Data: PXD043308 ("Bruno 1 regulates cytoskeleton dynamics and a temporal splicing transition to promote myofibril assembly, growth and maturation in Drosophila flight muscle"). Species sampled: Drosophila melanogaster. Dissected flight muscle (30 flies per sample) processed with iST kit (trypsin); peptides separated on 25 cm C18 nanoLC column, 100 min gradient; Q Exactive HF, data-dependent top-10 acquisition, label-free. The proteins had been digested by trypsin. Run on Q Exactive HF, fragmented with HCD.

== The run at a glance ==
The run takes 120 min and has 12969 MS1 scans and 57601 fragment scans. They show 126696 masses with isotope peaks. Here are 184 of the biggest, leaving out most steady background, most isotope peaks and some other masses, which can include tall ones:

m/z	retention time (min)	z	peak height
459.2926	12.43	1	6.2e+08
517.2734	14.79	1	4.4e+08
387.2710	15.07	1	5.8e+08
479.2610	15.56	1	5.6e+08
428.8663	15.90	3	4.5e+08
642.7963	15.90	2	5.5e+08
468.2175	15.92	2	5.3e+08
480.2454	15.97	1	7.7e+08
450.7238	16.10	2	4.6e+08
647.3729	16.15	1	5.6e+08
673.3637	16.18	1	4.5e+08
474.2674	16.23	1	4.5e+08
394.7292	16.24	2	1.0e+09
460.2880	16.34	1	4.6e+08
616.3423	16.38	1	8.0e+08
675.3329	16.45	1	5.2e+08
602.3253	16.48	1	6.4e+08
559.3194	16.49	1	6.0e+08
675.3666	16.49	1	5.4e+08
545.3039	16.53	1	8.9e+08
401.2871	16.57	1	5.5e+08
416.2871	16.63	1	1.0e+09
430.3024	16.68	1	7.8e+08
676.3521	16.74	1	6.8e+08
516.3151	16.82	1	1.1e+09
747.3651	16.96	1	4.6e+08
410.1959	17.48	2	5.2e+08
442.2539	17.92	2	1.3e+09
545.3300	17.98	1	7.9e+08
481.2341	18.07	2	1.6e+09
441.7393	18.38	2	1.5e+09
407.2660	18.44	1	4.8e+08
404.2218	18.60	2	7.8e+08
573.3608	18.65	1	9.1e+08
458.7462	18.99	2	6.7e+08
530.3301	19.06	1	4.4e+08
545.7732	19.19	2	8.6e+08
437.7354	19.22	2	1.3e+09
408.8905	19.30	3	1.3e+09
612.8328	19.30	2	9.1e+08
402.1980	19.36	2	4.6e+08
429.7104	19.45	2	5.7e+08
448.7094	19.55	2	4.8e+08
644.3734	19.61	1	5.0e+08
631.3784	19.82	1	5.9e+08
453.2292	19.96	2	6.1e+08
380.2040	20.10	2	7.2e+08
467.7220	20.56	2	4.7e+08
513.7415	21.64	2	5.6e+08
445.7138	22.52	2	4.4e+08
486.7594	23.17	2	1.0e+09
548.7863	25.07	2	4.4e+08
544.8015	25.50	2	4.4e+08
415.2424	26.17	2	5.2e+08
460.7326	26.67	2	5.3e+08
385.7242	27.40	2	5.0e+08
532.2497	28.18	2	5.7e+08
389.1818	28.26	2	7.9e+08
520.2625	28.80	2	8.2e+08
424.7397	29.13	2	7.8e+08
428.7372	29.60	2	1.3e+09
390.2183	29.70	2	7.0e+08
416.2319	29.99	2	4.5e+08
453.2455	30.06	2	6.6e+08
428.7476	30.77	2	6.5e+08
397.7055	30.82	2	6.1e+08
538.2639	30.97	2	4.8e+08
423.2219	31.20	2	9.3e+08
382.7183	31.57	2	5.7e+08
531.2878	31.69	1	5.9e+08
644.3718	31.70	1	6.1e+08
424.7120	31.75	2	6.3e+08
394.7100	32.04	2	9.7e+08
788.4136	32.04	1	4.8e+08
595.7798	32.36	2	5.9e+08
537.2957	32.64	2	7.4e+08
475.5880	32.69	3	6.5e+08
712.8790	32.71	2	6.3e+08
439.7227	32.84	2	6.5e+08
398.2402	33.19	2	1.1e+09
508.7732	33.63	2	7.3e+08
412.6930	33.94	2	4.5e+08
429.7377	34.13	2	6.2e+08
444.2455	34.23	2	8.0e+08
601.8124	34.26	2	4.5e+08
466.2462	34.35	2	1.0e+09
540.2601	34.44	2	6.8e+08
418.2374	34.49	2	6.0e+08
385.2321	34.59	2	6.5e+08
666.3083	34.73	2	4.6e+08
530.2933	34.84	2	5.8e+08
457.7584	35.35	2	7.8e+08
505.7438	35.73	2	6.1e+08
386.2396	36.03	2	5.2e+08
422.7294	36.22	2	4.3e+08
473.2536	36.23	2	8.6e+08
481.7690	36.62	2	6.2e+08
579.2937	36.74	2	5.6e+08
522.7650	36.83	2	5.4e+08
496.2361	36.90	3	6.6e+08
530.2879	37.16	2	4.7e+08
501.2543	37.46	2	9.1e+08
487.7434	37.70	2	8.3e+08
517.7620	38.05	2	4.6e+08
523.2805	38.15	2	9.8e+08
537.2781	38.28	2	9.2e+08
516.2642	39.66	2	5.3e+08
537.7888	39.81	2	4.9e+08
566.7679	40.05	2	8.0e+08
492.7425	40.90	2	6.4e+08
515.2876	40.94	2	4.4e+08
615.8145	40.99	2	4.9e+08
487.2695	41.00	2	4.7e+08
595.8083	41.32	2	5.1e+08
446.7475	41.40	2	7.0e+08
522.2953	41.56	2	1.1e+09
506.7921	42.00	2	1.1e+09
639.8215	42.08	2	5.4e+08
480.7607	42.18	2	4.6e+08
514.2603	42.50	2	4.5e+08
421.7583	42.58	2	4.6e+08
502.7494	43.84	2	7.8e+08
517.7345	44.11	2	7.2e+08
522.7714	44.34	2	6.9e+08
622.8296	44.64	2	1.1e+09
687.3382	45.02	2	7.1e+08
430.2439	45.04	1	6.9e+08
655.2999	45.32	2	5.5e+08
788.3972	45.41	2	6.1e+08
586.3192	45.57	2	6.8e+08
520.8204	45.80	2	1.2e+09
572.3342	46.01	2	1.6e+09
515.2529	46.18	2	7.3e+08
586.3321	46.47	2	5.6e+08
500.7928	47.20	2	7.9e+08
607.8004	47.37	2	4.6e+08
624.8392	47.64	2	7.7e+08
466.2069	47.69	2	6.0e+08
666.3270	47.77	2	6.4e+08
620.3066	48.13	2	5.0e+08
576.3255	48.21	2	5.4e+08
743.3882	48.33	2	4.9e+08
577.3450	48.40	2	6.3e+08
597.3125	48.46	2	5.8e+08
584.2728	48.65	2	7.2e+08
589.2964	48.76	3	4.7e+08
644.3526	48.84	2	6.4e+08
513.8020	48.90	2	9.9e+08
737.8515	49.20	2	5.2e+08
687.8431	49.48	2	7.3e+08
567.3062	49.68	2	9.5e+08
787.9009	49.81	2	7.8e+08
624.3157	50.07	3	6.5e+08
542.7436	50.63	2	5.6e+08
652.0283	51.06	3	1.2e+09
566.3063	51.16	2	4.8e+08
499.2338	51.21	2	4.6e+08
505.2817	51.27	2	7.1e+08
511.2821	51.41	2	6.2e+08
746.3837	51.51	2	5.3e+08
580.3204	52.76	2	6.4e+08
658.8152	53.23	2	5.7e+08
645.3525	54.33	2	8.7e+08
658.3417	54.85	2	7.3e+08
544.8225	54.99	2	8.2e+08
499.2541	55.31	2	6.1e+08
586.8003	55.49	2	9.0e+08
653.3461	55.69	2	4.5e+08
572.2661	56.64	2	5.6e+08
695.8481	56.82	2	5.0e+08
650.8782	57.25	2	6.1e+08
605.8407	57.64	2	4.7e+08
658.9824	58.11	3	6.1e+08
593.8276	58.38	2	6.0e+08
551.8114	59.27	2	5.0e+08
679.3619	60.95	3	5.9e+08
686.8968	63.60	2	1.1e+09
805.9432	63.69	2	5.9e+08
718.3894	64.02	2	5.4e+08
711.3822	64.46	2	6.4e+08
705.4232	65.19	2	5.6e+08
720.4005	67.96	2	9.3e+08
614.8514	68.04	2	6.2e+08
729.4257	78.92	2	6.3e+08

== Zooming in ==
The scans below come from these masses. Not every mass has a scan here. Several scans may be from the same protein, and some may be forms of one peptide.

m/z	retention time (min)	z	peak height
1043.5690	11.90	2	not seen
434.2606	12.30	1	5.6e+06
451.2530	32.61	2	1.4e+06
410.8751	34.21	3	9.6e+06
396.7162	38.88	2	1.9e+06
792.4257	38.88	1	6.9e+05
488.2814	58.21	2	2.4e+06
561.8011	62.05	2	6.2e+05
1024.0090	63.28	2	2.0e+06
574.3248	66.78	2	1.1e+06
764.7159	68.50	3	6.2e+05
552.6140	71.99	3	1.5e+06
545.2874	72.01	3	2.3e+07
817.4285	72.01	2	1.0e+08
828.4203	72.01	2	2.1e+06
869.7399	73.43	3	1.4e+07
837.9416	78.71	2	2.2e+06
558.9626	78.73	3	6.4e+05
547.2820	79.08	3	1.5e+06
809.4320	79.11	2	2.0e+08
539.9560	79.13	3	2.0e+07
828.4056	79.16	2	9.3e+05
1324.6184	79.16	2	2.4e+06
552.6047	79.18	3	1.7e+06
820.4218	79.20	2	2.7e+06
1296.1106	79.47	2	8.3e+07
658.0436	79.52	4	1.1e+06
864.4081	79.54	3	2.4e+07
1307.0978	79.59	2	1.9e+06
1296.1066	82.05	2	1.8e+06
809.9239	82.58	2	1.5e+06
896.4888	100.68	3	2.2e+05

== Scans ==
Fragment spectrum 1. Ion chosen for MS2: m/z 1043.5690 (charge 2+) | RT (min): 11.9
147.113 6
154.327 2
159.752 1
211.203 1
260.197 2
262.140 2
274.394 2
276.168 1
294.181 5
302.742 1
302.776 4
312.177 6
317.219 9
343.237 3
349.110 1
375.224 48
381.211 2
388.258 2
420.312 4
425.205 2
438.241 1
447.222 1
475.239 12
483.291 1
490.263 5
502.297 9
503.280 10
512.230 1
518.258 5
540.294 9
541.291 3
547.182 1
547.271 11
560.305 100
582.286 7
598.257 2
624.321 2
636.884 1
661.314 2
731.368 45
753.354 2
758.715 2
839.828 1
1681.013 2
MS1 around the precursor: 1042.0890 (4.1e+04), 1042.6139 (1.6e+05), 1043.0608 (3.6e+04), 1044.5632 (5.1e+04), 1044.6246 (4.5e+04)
Ion assignments: no ion series assigned
Leading candidate: not identified

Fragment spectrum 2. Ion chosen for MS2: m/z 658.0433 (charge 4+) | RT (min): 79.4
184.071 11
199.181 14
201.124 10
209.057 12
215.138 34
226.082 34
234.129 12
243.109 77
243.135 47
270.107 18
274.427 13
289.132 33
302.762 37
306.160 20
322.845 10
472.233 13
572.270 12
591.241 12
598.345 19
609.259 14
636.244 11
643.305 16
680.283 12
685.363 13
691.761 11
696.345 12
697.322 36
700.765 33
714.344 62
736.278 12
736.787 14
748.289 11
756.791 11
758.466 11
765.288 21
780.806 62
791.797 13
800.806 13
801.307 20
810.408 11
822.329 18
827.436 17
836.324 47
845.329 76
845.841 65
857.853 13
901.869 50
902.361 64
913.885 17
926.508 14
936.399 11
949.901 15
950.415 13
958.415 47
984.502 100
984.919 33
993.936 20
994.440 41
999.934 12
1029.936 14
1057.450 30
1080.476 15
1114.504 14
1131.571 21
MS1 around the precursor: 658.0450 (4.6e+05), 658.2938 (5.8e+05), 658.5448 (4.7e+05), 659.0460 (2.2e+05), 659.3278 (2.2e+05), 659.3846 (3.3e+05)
Ion assignments:
  226.08 b2-NH3
  243.11 b2
  572.27 b5
  643.31 b6
  697.32 b7-NH3
  714.34 b7
  780.81 y14^2
  810.41 b8-NH3
  827.44 b8
  836.32 y15-H2O^2
  845.33 y15^2
  901.87 y16^2
  949.90 y17-NH3^2
  958.42 y17^2
  984.92 y18-H2O^2
  993.94 y18^2
  994.44 y18^2 iso1
Leading candidate: NQIDTAALIEMLTGKGEEEEEEAA, carrying a calcium ion in place of two protons (+37.947 Da) at an undetermined site (weak)

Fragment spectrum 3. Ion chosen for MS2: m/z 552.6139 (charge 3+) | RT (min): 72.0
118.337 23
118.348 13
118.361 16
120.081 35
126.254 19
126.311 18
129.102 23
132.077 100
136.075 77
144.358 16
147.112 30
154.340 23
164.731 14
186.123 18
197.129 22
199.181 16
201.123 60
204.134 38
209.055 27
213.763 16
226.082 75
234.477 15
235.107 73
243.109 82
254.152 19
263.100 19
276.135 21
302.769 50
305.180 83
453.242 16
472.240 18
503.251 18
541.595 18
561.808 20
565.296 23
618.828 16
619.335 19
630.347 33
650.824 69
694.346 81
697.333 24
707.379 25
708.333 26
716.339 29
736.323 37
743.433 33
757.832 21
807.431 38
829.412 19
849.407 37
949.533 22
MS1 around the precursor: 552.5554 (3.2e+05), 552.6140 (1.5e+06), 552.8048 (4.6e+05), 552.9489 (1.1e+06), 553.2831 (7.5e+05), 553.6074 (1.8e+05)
Ion assignments:
  129.10 y1-H2O
  147.11 y1
  186.12 y2-H2O
  201.12 y4-NH3^2
  204.13 y2
  226.08 b2-NH3
  243.11 b2
  305.18 y3
  503.25 int. LIEM[Oxidation]
  565.30 y5
  618.83 y12-CH4SO^2
  619.34 y12-CH4SO^2 iso1
  630.35 y6-CH4SO
  650.82 y12^2
  694.35 y6
  708.33 a7
  736.32 b7
  743.43 y7-CH4SO
  807.43 y7
  849.41 b8
Leading candidate: NQIDTAALIEM[Oxidation]LTGK with a sodium ion in place of a proton (+21.982 Da) (unlocalised) (strong)

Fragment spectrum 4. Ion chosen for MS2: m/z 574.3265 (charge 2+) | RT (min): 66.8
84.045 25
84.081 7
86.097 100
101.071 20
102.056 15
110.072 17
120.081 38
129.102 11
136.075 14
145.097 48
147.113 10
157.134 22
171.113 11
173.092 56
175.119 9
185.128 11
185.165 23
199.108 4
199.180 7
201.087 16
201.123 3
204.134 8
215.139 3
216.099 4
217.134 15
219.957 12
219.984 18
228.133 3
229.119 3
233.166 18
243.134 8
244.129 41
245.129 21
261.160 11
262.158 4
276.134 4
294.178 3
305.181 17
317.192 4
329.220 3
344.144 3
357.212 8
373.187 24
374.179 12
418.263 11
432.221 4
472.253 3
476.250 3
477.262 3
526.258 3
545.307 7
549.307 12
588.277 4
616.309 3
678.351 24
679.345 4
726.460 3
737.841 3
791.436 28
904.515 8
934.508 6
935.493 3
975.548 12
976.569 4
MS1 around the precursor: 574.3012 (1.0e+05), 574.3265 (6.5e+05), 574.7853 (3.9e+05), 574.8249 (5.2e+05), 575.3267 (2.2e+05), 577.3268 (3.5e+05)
Against scan 3, this peptide measures about 508.18 Da lighter. Shared peaks include that scan's y1, y2 and y3.
Ion assignments:
  84.05 imm E-H2O
  84.08 imm K-NH3
  86.10 imm L/I
  102.06 imm E
  129.10 y1-H2O
  145.10 a2
  147.11 y1
  157.13 int. AL-CO
  173.09 b2
  185.13 int. AL
  204.13 y2
  215.14 int. LT
  243.13 int. IE
  244.13 b3
  305.18 y3
  329.22 a4
  357.21 b4
  418.26 y4
  549.31 y5
  678.35 y6
  791.44 y7
  904.52 y8
  975.55 y9
Leading candidate: TAALIEMLTGK (very strong)

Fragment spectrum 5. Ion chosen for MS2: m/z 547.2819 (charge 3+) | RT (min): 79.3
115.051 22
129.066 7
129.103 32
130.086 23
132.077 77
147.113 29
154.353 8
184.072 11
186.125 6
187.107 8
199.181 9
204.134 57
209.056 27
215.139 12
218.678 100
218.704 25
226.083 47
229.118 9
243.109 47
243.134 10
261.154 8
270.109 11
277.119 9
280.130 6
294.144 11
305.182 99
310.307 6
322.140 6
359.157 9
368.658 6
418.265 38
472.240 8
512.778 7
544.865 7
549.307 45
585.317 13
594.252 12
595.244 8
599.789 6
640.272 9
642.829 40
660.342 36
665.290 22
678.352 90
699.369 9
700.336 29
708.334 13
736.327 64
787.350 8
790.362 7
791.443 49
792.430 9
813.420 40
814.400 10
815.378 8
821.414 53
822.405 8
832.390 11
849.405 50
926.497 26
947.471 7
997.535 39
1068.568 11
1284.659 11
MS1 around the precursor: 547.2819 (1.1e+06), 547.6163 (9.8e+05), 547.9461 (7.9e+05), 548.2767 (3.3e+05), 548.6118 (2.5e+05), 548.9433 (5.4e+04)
Compared with scan 3, this peptide measures about 16.00 Da lighter. The peaks in common include that scan's b2, y1, y2 and y3. Moved by the same mass, divided by the ion's charge: scan 3's y5 to 549.31, y12^2 to 642.83.
Ion assignments:
  129.10 y1-H2O
  130.09 y1-NH3
  147.11 y1
  186.13 y2-H2O
  187.11 y2-NH3
  204.13 y2
  226.08 b2-NH3
  243.11 b2
  305.18 y3
  359.16 int. DTAA
  418.27 y4
  549.31 y5
  585.32 y11^2
  642.83 y12^2
  699.37 y13^2
  700.34 y6
  813.42 y7
  926.50 y8
  997.54 y9
  1068.57 y10
  1284.66 y12
Leading candidate: NQIDTAALIEMLTGK, carrying a sodium ion in place of a proton (+21.982 Da) at an undetermined site (strong)

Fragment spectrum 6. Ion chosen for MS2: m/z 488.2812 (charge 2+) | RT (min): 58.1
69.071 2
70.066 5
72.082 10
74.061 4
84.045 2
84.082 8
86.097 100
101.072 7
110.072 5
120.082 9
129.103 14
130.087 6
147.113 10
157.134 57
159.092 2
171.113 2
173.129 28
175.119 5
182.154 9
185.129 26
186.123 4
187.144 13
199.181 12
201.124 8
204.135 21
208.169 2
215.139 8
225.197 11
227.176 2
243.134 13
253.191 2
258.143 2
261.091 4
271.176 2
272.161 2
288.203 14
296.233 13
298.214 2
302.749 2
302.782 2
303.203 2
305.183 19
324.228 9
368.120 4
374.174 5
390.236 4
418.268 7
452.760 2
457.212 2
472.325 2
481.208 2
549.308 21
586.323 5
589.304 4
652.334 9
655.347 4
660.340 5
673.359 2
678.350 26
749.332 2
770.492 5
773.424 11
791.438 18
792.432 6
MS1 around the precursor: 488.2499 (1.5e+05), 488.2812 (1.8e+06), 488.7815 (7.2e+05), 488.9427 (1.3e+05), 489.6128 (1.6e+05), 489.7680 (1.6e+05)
Relative to scan 4, the neutral mass is about 172.09 Da lighter. Shared peaks include scan 4's y1, y2, y3, y4, y5, y6 and y7.
Ion assignments:
  74.06 imm T
  84.05 imm E-H2O
  84.08 imm K-NH3
  86.10 imm L/I
  129.10 y1-H2O
  130.09 y1-NH3
  147.11 y1
  157.13 a2
  185.13 b2
  186.12 y2-H2O
  187.14 int. LT-CO
  199.18 int. LI-CO
  201.12 y4-NH3^2
  204.14 y2
  215.14 int. LT
  227.18 int. LI
  243.13 int. IE
  261.09 int. EM
  272.16 int. LTG
  298.21 b3
  305.18 y3
  374.17 int. IEM
  418.27 y4
  452.76 y8^2
  549.31 y5
  660.34 y6-H2O
  678.35 y6
  773.42 y7-H2O
  791.44 y7
Leading candidate: ALIEMLTGK (very strong)

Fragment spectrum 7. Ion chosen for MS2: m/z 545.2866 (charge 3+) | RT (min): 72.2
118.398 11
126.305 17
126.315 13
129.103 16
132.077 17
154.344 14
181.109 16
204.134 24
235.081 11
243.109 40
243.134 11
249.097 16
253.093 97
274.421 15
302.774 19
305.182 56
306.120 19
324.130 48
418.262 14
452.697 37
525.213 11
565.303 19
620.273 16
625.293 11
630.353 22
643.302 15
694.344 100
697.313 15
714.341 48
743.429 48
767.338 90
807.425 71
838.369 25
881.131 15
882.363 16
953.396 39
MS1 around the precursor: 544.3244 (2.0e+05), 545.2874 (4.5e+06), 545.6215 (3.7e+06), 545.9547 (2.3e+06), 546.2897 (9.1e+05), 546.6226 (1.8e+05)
Compared with scan 3, the neutral mass is about 21.98 Da lighter. The peaks in common include that scan's b2, y2, y3, y5, y6 and y7. Moved by the same mass: that scan's b7 to 714.34.
Ion assignments:
  129.10 y1-H2O
  204.13 y2
  243.11 b2
  305.18 y3
  418.26 y4
  565.30 y5
  625.29 b6-H2O
  643.30 b6
  694.34 y6
  697.31 b7-NH3
  714.34 b7
  743.43 y7-CH4SO
  807.43 y7
Leading candidate: NQIDTAALIEM[Oxidation]LTGK (very strong)

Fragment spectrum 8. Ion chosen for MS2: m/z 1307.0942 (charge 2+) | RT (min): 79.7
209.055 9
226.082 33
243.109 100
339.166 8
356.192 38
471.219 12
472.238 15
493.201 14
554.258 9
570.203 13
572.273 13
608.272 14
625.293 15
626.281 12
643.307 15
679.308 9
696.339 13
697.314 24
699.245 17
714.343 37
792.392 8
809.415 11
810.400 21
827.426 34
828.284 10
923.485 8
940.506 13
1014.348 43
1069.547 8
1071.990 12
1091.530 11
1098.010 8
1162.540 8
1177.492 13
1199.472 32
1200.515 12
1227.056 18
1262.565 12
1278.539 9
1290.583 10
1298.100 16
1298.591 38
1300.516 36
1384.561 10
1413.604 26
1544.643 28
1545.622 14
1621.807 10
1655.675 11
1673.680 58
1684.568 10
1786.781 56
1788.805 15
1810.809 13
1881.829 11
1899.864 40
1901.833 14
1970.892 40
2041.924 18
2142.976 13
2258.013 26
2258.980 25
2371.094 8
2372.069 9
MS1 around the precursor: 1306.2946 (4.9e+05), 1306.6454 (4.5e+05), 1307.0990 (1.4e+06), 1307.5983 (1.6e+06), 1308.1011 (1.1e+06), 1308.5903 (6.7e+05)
Against scan 5, this peptide measures about 973.35 Da heavier. Recurring here: that scan's b2. Moved by the same mass: that scan's y6 to 1673.68 (y15 here), y7 to 1786.78 (y16 here), y8 to 1899.86 (y17 here), y9 to 1970.89 (y18 here), y10 to 2041.92 (y19 here).
Ion assignments:
  226.08 b2-NH3
  243.11 b2
  339.17 b3-NH3
  356.19 b3
  471.22 b4
  554.26 b5-H2O
  570.20 y5
  572.27 b5
  625.29 b6-H2O
  626.28 b6-NH3
  643.31 b6
  696.34 b7-H2O
  697.31 b7-NH3
  699.25 y6
  714.34 b7
  809.42 b8-H2O
  810.40 b8-NH3
  827.43 b8
  828.28 y7
  923.49 b9-NH3
  940.51 b9
  1014.35 y9
  1069.55 b10
  1071.99 y20^2
  1162.54 b21^2
  1199.47 y11
  1227.06 b22^2
  1262.57 b23^2
  1298.10 prec-H2O^2
  1298.59 prec-NH3^2
  1300.52 y12
  1413.60 y13
  1544.64 y14
  1655.68 y15-H2O
  1673.68 y15
  1786.78 y16
  1881.83 y17-H2O
  1899.86 y17
  1970.89 y18
  2041.92 y19
  2142.98 y20
  2258.01 y21
  2371.09 y22
Leading candidate: NQIDTAALIEMLTGKGEEEEEEAA, carrying a sodium ion in place of a proton (+21.982 Da) at an undetermined site (strong)

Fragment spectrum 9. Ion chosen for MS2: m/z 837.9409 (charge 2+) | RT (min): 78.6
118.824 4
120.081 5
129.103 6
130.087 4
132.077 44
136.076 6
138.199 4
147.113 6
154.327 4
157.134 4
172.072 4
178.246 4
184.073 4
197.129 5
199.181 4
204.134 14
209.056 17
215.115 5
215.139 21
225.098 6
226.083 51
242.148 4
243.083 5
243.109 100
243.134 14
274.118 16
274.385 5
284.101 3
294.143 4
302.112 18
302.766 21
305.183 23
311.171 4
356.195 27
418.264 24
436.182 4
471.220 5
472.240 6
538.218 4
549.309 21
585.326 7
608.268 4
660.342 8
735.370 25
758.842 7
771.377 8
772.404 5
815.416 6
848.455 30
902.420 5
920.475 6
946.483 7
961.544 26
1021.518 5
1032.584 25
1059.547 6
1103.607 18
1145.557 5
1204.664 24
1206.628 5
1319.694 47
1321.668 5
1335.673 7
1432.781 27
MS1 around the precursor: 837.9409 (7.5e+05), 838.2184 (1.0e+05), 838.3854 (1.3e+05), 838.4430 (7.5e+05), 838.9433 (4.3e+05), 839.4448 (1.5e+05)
Against scan 5, this peptide measures about 35.04 Da heavier. The peaks in common include scan 5's b2, y1, y2, y3, y4 and y5. Shifted by that mass: scan 5's y6 to 735.37, y7 to 848.46, y8 to 961.54, y9 to 1032.58, y10 to 1103.61.
Ion assignments:
  129.10 y1-H2O
  130.09 y1-NH3
  147.11 y1
  197.13 int. LT-H2O
  204.13 y2
  215.12 a2
  215.14 int. LT
  225.10 b2-H2O
  226.08 b2-NH3
  243.11 b2
  305.18 y3
  356.20 b3
  418.26 y4
  471.22 b4
  549.31 y5
  660.34 y12^2
  735.37 y6
  772.40 y14-NH3^2
  848.46 y7
  961.54 y8
  1032.58 y9
  1103.61 y10
  1204.66 y11
  1319.69 y12
  1432.78 y13
Leading candidate: NQIDTAALIE[Carbamidomethyl]MLTGK (strong)

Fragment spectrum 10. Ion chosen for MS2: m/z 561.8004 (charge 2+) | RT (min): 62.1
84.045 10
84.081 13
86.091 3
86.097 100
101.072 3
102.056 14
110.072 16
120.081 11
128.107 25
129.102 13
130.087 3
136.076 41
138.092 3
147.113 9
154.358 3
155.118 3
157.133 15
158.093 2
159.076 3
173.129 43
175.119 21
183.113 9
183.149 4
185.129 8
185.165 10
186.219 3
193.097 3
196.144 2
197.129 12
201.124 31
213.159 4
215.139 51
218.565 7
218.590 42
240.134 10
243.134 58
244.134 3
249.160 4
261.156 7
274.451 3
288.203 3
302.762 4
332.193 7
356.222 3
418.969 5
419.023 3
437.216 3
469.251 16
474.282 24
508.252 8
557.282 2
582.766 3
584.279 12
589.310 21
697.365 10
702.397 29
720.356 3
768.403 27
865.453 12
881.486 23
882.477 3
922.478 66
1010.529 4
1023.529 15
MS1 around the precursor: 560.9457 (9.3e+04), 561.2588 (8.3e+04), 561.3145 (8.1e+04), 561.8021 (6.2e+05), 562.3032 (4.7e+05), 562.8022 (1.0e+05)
Ion assignments:
  86.10 imm L/I
  136.08 imm Y
  158.09 y1-NH3
  159.08 int. TG
  173.13 a2
  175.12 y1
  183.11 b2-H2O
  201.12 b2
  240.13 b3-H2O
  288.20 y2
  474.28 y3
  589.31 y4
  702.40 y5
  865.45 y6
  922.48 y7
  1023.53 y8
Leading candidate: VTGYLDWIR (very strong)

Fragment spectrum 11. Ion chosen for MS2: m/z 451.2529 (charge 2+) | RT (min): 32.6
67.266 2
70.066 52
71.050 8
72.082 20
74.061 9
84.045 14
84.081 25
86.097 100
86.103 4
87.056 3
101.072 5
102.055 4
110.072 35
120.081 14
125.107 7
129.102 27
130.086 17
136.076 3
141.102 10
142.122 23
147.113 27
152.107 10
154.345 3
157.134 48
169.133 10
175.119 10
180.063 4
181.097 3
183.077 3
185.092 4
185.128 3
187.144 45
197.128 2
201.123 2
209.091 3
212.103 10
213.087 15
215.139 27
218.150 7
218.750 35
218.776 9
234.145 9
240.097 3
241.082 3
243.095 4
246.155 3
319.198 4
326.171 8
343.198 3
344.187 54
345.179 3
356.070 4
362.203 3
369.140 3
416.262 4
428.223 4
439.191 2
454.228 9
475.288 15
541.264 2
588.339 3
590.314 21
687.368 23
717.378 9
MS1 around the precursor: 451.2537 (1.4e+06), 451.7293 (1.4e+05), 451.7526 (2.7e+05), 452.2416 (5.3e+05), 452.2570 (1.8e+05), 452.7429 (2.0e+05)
Ion assignments:
  70.07 imm P
  74.06 imm T
  84.05 imm Q-NH3
  84.08 imm K-NH3
  86.10 imm L/I
  101.07 imm Q
  129.10 y1-H2O
  130.09 y1-NH3
  147.11 y1
  185.09 int. PD-CO
  187.14 a2
  197.13 b2-H2O
  213.09 int. PD
  215.14 b2
  234.15 y2
  326.17 int. PDL
  344.19 y6^2
  345.18 y3-NH3
  362.20 y3
  454.23 int. PDLQ
  475.29 y4
  541.26 int. PDLQS
  590.31 y5
  687.37 y6
Leading candidate: LTPDLQSK (very strong)

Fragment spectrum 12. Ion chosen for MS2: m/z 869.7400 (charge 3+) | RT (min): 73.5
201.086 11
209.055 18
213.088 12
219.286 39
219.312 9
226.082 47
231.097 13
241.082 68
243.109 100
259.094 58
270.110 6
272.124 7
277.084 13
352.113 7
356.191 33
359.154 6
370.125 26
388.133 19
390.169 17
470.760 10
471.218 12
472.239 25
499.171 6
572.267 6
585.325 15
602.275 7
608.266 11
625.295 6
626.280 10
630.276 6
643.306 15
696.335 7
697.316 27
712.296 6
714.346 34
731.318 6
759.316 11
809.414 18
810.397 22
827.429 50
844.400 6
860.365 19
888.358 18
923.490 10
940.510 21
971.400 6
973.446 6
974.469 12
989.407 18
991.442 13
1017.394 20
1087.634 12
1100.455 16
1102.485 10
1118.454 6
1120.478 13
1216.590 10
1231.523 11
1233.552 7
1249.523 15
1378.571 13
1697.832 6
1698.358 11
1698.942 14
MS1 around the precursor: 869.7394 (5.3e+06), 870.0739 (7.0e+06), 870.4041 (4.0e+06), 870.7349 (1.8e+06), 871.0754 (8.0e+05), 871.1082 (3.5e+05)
Against scan 7, this peptide measures about 973.36 Da heavier. The peaks in common include that scan's b2, b6 and b7.
Ion assignments:
  201.09 int. EA
  226.08 b2-NH3
  231.10 int. EE-CO
  241.08 int. EE-H2O
  243.11 b2
  259.09 int. EE
  272.12 y3-H2O
  277.08 int. EM[Oxidation]
  356.19 b3
  359.15 int. DTAA
  370.13 int. EEE-H2O
  388.13 int. EEE
  390.17 int. IEM[Oxidation]
  471.22 b4
  572.27 b5
  625.30 b6-H2O
  626.28 b6-NH3
  643.31 b6
  696.34 b7-H2O
  697.32 b7-NH3
  714.35 b7
  809.41 b8-H2O
  810.40 b8-NH3
  827.43 b8
  923.49 b9-NH3
  940.51 b9
  1120.48 y10
  1216.59 b11
Leading candidate: NQIDTAALIEM[Oxidation]LTGKGEEEEEEAA (strong)

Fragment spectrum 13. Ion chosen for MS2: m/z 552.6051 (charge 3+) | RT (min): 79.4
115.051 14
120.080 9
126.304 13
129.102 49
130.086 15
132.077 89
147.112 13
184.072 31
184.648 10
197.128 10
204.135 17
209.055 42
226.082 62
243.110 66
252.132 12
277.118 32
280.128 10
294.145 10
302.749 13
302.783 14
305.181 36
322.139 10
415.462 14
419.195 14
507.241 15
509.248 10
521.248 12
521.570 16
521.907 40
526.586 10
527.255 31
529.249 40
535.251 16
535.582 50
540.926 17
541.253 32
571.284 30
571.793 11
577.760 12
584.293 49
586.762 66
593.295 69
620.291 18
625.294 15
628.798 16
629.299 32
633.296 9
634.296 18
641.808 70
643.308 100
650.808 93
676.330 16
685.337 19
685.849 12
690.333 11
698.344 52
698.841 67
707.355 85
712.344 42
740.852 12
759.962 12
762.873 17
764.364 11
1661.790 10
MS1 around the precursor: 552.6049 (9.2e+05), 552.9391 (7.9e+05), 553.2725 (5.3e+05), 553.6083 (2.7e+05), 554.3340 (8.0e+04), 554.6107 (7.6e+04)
Compared with scan 9, this peptide measures about 19.07 Da lighter. The peaks in common include that scan's b2, y1, y2 and y3. Shifted by that mass, divided by the ion's charge: that scan's y12^2 to 650.81.
Ion assignments:
  129.10 y1-H2O
  130.09 y1-NH3
  147.11 y1
  204.14 y2
  226.08 b2-NH3
  243.11 b2
  305.18 y3
  584.29 y11-H2O^2
  593.30 y11^2
  625.29 b6-H2O
  641.81 y12-H2O^2
  643.31 b6
  650.81 y12^2
  698.34 y13-H2O^2
  698.84 y13-NH3^2
  707.36 y13^2
  762.87 y14-NH3^2
Leading candidate: NQIDTAALIEMLTGK + a calcium ion in place of two protons (+37.947 Da) (site open) (strong)

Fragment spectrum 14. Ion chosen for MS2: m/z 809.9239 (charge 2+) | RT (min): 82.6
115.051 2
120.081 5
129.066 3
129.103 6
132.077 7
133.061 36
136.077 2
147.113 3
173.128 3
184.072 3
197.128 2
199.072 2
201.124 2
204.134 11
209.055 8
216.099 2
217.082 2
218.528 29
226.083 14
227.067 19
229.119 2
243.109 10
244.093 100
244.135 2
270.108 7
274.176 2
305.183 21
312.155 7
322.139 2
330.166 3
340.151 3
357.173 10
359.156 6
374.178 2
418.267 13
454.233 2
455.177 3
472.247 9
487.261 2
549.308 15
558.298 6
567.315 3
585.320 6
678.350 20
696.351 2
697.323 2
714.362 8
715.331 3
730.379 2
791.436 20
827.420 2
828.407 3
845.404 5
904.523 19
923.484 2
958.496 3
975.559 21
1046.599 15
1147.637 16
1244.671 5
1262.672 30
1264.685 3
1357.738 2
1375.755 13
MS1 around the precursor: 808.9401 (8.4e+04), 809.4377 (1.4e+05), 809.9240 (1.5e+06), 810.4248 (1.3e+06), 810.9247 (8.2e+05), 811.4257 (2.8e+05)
Relative to scan 9, this peptide measures about 56.03 Da lighter. Shared peaks include that scan's y1, y2, y3, y4 and y5.
Ion assignments:
  129.10 y1-H2O
  147.11 y1
  199.07 int. DT-H2O
  201.12 int. ID-CO
  204.13 y2
  216.10 a2
  217.08 int. DT
  226.08 b2-H2O
  227.07 b2-NH3
  229.12 int. ID
  244.09 b2
  305.18 y3
  312.16 int. IDT-H2O
  330.17 int. IDT
  340.15 b3-NH3
  357.17 b3
  359.16 int. DTAA
  374.18 int. IEM
  418.27 y4
  455.18 b4-NH3
  487.26 int. LIEM
  549.31 y5
  678.35 y6
  697.32 b7-H2O
  715.33 b7
  791.44 y7
  828.41 b8
  904.52 y8
  923.48 b9-H2O
  975.56 y9
  1046.60 y10
  1147.64 y11
  1244.67 y12-H2O
  1262.67 y12
  1357.74 y13-H2O
  1375.76 y13
Leading candidate: N[Deamidated]QIDTAALIEMLTGK (weak); alternatively NQ[Deamidated]IDTAALIEMLTGK (weak)
Positional isomers that this scan does not fully resolve.

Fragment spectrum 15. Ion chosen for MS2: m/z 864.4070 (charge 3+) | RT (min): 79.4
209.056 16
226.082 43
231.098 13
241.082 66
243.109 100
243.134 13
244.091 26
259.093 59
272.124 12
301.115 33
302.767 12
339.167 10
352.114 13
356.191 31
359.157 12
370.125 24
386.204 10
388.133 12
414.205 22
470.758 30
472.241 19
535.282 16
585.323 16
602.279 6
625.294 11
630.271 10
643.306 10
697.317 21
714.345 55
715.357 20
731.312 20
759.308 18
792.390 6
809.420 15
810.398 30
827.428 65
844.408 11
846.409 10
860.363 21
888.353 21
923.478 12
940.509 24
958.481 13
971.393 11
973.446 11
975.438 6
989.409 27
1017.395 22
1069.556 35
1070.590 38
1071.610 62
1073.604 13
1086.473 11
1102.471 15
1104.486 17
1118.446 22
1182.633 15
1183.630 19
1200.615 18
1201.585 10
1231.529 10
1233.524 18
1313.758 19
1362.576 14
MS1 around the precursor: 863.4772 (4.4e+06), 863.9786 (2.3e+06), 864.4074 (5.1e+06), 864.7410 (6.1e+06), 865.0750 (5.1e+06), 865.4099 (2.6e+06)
Against scan 12, this peptide measures about 16.00 Da lighter. Recurring here: scan 12's b2, b3, b6, b7, b8 and b9.
Ion assignments:
  226.08 b2-NH3
  243.11 b2
  272.12 y3-H2O
  339.17 b3-NH3
  356.19 b3
  359.16 int. DTAA
  625.29 b6-H2O
  643.31 b6
  697.32 b7-NH3
  714.35 b7
  809.42 b8-H2O
  810.40 b8-NH3
  827.43 b8
  923.48 b9-NH3
  940.51 b9
  1069.56 b10
Leading candidate: NQIDTAALIEMLTGKGEEEEEEAA (strong)

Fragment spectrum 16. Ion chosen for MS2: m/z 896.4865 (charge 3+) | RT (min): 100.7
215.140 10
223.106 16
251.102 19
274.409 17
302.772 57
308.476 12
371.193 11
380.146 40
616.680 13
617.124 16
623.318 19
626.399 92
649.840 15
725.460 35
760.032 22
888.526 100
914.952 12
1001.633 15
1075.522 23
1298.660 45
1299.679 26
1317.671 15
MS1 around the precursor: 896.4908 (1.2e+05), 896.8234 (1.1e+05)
Ion assignments:
  371.19 int. LEQ
  626.40 y5
  725.46 y6
  888.53 y7
  1001.63 y8
  1075.52 b9
  1298.66 b12-H2O
Leading candidate: FPEVELC[Carbamidomethyl]TVLGALEQLYVPIQLR (weak)

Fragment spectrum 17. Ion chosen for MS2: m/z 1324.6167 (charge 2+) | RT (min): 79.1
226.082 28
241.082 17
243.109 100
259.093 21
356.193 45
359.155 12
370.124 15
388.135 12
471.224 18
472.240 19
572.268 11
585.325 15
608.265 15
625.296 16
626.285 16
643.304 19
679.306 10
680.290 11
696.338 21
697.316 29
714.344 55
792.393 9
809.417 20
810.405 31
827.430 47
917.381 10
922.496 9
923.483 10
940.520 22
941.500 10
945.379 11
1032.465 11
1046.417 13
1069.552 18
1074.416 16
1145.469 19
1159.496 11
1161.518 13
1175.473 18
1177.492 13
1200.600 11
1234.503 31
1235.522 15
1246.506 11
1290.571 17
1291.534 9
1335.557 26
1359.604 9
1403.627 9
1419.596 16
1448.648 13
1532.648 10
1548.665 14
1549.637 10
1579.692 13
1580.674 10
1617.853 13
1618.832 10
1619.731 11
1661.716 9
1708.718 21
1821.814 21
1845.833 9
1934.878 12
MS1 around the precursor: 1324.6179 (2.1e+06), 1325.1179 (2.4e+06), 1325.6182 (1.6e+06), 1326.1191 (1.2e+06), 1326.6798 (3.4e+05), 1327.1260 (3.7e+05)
Ion assignments:
  226.08 b2-NH3
  241.08 int. EE-H2O
  243.11 b2
  259.09 int. EE
  356.19 b3
  359.16 int. DTAA
  370.12 int. EEE-H2O
  388.14 int. EEE
  471.22 b4
  572.27 b5
  625.30 b6-H2O
  626.29 b6-NH3
  643.30 b6
  696.34 b7-H2O
  697.32 b7-NH3
  714.34 b7
  809.42 b8-H2O
  810.41 b8-NH3
  827.43 b8
  922.50 b9-H2O
  923.48 b9-NH3
  940.52 b9
  1069.55 b10
  1159.50 y10-H2O
  1177.49 y10
  1200.60 b11
  1234.50 y11
  1335.56 y12
  1448.65 y13
  1579.69 y14
  1708.72 y15
  1821.81 y16
  1934.88 y17
Leading candidate: NQIDTAALIEMLTGK[Carbamidomethyl]GEEEEEEAA (weak); alternatively NQIDTAALIEMLTGKGE[Carbamidomethyl]EEEEEAA (very weak); alternatively NQIDTAALIEMLTGKGEE[Carbamidomethyl]EEEEAA (very weak); alternatively NQIDTAALIEMLTGKGEEEEEE[Carbamidomethyl]AA (very weak)
Positional isomers that this scan does not fully resolve.

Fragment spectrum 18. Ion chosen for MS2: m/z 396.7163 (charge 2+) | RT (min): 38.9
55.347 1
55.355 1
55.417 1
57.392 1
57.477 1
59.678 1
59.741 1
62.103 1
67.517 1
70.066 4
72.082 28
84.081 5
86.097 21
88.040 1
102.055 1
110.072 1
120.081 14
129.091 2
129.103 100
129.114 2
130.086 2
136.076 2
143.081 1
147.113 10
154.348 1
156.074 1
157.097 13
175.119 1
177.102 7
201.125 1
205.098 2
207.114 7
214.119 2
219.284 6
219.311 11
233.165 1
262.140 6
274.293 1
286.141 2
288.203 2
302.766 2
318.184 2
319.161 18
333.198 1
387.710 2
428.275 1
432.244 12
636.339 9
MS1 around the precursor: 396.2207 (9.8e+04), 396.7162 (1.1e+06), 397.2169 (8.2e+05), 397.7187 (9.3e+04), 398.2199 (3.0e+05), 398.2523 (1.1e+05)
Ion assignments:
  72.08 imm V
  84.08 imm K-NH3
  86.10 imm L/I
  88.04 imm D
  120.08 imm F
  129.10 a2
  130.09 y1-NH3
  147.11 y1
  157.10 b2
  177.10 int. GF-CO
  205.10 int. GF
  214.12 b3
  262.14 y2
  286.14 int. IGD
  318.18 int. GFI
  319.16 y3
  387.71 prec-H2O^2
  432.24 y4
  636.34 y6
Leading candidate: GVGFIGDK (very strong)

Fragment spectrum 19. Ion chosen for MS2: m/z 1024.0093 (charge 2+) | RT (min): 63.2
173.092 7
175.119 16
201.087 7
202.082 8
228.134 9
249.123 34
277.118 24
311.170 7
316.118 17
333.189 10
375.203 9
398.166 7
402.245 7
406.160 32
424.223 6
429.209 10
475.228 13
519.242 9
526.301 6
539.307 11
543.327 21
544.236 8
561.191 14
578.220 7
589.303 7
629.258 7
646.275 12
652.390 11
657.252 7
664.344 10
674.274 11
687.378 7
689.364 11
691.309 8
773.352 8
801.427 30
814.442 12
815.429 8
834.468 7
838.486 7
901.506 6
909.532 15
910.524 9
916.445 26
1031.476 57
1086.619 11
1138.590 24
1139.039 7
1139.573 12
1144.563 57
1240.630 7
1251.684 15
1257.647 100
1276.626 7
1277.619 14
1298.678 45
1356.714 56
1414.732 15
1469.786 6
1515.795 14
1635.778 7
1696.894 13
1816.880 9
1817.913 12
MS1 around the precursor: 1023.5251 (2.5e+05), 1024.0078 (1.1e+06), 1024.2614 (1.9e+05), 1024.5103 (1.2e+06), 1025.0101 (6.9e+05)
Ion assignments:
  175.12 y1
  202.08 int. SN
  228.13 int. NL
  333.19 y3
  429.21 int. SNNL
  526.30 y5-NH3
  543.33 y5
  561.19 b5-NH3
  578.22 b5
  674.27 b6-NH3
  687.38 y7
  691.31 b6
  773.35 b7-NH3
  801.43 y8
  916.45 y9
  1031.48 y10
  1144.56 y11
  1240.63 y12-NH3
  1257.65 y12
  1356.71 y13
  1469.79 y14
Leading candidate: FDSNNLVLIDDNGSPLGTR (very strong)

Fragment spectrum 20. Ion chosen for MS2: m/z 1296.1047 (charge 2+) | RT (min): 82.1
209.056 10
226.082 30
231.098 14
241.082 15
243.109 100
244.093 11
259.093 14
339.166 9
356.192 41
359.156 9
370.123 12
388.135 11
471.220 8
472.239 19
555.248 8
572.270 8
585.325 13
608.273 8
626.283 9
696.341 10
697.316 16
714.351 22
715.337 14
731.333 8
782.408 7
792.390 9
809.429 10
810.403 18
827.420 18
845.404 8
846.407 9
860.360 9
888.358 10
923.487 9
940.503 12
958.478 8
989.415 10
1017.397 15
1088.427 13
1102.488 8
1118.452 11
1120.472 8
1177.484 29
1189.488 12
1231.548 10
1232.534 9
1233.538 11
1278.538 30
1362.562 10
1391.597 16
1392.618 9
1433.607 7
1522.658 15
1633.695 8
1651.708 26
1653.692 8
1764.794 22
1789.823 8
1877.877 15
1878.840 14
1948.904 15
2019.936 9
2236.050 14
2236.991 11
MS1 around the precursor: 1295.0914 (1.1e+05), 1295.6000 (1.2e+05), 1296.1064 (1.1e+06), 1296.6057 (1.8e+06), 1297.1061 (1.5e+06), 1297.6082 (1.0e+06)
The same neutral mass as scan 15, at another charge, but 3 min later. Shared peaks include scan 15's b2, b3, b7, b8 and b9.
Ion assignments:
  226.08 b2-NH3
  231.10 int. EE-CO
  241.08 int. EE-H2O
  243.11 b2
  259.09 int. EE
  339.17 b3-NH3
  356.19 b3
  359.16 int. DTAA
  370.12 int. EEE-H2O
  388.14 int. EEE
  471.22 b4
  555.25 b5-NH3
  572.27 b5
  626.28 b6-NH3
  696.34 b7-H2O
  697.32 b7-NH3
  714.35 b7
  809.43 b8-H2O
  810.40 b8-NH3
  827.42 b8
  923.49 b9-NH3
  940.50 b9
  1120.47 y10
  1177.48 y11
  1278.54 y12
  1391.60 y13
  1522.66 y14
  1633.70 y15-H2O
  1651.71 y15
  1764.79 y16
  1877.88 y17
  1948.90 y18
  2019.94 y19
  2236.05 y21
Leading candidate: NQIDTAALIEMLTGKGEEEEEEAA (very strong)

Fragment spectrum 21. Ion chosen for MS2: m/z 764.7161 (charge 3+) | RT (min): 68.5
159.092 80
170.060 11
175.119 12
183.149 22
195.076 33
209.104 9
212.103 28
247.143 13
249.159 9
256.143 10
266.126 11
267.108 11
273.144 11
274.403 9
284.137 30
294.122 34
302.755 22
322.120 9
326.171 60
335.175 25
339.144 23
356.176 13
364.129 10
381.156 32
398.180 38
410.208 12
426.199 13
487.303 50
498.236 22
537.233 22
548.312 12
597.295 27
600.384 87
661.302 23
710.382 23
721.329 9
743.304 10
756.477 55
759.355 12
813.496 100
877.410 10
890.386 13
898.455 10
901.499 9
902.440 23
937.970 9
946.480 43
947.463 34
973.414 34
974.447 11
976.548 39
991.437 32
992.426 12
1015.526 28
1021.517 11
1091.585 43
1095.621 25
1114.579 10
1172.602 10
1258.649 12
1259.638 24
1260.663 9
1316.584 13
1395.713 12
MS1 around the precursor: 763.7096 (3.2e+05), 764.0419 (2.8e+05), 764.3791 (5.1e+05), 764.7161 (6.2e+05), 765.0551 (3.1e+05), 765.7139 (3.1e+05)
Ion assignments:
  175.12 y1
  326.17 int. PLD
  487.30 y4
  600.38 y5
  743.30 b6
  756.48 y7
  813.50 y8
  890.39 b7
  973.41 b8-H2O
  976.55 y9
  991.44 b8
  1091.59 y10
  1316.58 b11
Leading candidate: NYQEHAFTPLDYGGVLAQLR (very strong)
Probably mixed in: NPWPNVDAHSGVLLQYYGMK (3+, m/z 763.71): b2 212.10, y3 335.18, b3 398.18, y4 498.24, y5 661.30, y7 902.44, y8 1015.53, y11 1258.65, y12 1395.71

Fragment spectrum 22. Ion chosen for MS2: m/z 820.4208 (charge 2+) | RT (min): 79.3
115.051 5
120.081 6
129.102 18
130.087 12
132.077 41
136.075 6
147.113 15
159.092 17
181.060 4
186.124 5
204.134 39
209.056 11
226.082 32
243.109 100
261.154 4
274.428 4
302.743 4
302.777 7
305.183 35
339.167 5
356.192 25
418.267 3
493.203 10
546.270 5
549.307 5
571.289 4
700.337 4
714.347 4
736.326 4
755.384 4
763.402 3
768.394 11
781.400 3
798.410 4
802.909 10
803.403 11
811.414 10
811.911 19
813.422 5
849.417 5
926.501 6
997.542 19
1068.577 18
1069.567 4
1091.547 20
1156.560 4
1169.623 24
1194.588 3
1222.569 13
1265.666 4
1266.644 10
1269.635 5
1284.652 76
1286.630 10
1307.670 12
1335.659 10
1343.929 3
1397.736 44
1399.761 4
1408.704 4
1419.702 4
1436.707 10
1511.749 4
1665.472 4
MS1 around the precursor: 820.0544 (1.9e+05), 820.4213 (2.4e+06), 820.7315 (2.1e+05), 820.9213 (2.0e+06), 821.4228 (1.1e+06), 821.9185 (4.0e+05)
Same neutral mass as scan 5, in a different charge state and at about the same time. The peaks in common include scan 5's y4, y5, y6, y7, y8, y9, y10 and y12.
Ion assignments:
  129.10 y1-H2O
  130.09 y1-NH3
  147.11 y1
  186.12 y2-H2O
  204.13 y2
  226.08 b2-NH3
  243.11 b2
  305.18 y3
  339.17 b3-NH3
  356.19 b3
  418.27 y4
  549.31 y5
  700.34 y6
  714.35 b7
  763.40 y14^2
  811.41 prec-H2O^2
  811.91 prec-NH3^2
  813.42 y7
  926.50 y8
  997.54 y9
  1068.58 y10
  1091.55 b10
  1169.62 y11
  1194.59 a11
  1222.57 b11
  1266.64 y12-H2O
  1284.65 y12
  1307.67 a12
  1335.66 b12
  1397.74 y13
  1436.71 b13
Leading candidate: NQIDTAALIEMLTGK plus a sodium ion in place of a proton (+21.982 Da), site not determined (strong)

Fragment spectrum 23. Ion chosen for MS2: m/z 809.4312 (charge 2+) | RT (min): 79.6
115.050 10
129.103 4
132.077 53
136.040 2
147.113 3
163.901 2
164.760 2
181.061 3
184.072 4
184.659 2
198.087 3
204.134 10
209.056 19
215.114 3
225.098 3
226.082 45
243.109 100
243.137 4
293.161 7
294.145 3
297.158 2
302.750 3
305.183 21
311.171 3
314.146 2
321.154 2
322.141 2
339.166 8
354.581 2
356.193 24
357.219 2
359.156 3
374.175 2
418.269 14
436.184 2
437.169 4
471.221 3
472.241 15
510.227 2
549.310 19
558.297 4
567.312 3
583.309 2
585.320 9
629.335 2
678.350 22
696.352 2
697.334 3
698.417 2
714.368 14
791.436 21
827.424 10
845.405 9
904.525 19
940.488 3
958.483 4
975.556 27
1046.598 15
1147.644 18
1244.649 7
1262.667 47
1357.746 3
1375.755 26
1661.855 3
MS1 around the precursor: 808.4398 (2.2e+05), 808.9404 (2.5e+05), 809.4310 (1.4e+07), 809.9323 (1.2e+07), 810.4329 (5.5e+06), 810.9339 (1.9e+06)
Relative to scan 9, the neutral mass is about 57.02 Da lighter. Recurring here: scan 9's b2, b3, b4, y1, y2, y3, y4 and y5. Moved by the same mass: scan 9's y6 to 678.35, y7 to 791.44, y8 to 904.53, y9 to 975.56, y10 to 1046.60.
Ion assignments:
  129.10 y1-H2O
  147.11 y1
  204.13 y2
  215.11 a2
  225.10 b2-H2O
  226.08 b2-NH3
  243.11 b2
  243.14 int. IE
  305.18 y3
  339.17 b3-NH3
  356.19 b3
  359.16 int. DTAA
  374.18 int. IEM
  418.27 y4
  471.22 b4
  549.31 y5
  678.35 y6
  791.44 y7
  827.42 b8
  904.53 y8
  975.56 y9
  1046.60 y10
  1147.64 y11
  1244.65 y12-H2O
  1262.67 y12
  1357.75 y13-H2O
  1375.76 y13
Leading candidate: NQIDTAALIEMLTGK (very strong)

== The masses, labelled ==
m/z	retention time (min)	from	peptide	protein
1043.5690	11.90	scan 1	unknown	-
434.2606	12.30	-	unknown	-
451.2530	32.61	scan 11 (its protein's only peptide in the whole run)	LTPDLQSK	RE50040p (Q9VCC2) (rests on one peptide)
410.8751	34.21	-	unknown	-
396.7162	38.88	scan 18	GVGFIGDK	mRpL14
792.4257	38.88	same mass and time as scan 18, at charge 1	GVGFIGDK	mRpL14
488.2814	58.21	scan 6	ALIEMLTGK	Mlc2
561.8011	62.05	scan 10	VTGYLDWIR	Jon99Cii
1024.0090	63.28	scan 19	FDSNNLVLIDDNGSPLGTR	mRpL14
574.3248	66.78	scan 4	TAALIEMLTGK	Mlc2
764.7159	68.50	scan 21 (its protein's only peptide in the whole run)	NYQEHAFTPLDYGGVLAQLR	SmydA-6 (rests on one peptide)
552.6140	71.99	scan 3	NQIDTAALIEM[Oxidation]LTGK, carrying a sodium ion in place of a proton (+21.982 Da) at an undetermined site	Mlc2
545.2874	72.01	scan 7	NQIDTAALIEM[Oxidation]LTGK	Mlc2
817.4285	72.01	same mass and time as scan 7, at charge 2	NQIDTAALIEM[Oxidation]LTGK	Mlc2
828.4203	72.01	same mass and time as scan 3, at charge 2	NQIDTAALIEM[Oxidation]LTGK with a sodium ion in place of a proton (+21.982 Da); the site is not settled	Mlc2
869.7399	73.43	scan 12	NQIDTAALIEM[Oxidation]LTGKGEEEEEEAA	Mlc2
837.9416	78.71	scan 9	NQIDTAALIE[Carbamidomethyl]MLTGK	Mlc2
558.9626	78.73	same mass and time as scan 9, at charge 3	NQIDTAALIE[Carbamidomethyl]MLTGK	Mlc2
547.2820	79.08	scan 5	NQIDTAALIEMLTGK plus a sodium ion in place of a proton (+21.982 Da), site not determined	Mlc2
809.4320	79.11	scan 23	NQIDTAALIEMLTGK	Mlc2
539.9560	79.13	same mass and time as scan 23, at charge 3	NQIDTAALIEMLTGK	Mlc2
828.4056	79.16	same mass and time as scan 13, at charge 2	NQIDTAALIEMLTGK and a calcium ion in place of two protons (+37.947 Da), position not fixed by the fragments	Mlc2
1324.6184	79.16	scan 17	NQIDTAALIEMLTGK[Carbamidomethyl]GEEEEEEAA (only a guess)	Mlc2, if the peptide is right
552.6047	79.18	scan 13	NQIDTAALIEMLTGK with a calcium ion in place of two protons (+37.947 Da) (unlocalised)	Mlc2
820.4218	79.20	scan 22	NQIDTAALIEMLTGK with a sodium ion in place of a proton (+21.982 Da) (unlocalised)	Mlc2
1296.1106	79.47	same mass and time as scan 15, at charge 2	NQIDTAALIEMLTGKGEEEEEEAA	Mlc2
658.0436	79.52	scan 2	NQIDTAALIEMLTGKGEEEEEEAA with a calcium ion in place of two protons (+37.947 Da) (unlocalised) (only a guess)	Mlc2, if the peptide is right
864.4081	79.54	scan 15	NQIDTAALIEMLTGKGEEEEEEAA	Mlc2
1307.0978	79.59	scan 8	NQIDTAALIEMLTGKGEEEEEEAA + a sodium ion in place of a proton (+21.982 Da) (site open)	Mlc2
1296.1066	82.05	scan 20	NQIDTAALIEMLTGKGEEEEEEAA	Mlc2
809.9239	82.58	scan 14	N[Deamidated]QIDTAALIEMLTGK (site uncertain)	Mlc2
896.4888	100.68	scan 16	FPEVELC[Carbamidomethyl]TVLGALEQLYVPIQLR (uncertain)	Dip-B, if the peptide is right

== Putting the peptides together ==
- Scans 3, 4, 5, 6, 7, 8, 9, 12, 13, 14, 15, 20, 22 and 23: 4 peptides of Myosin regulatory light chain 2 (Mlc2, P18432). These scans cover residues 199-222 of its 222 residues. Scans 2 and 17 may belong here too.
- Scans 18 and 19: 2 peptides of Large ribosomal subunit protein uL14m (mRpL14, Q9W4Z2). These scans cover residues 73-80 and 108-126 of its 161 residues.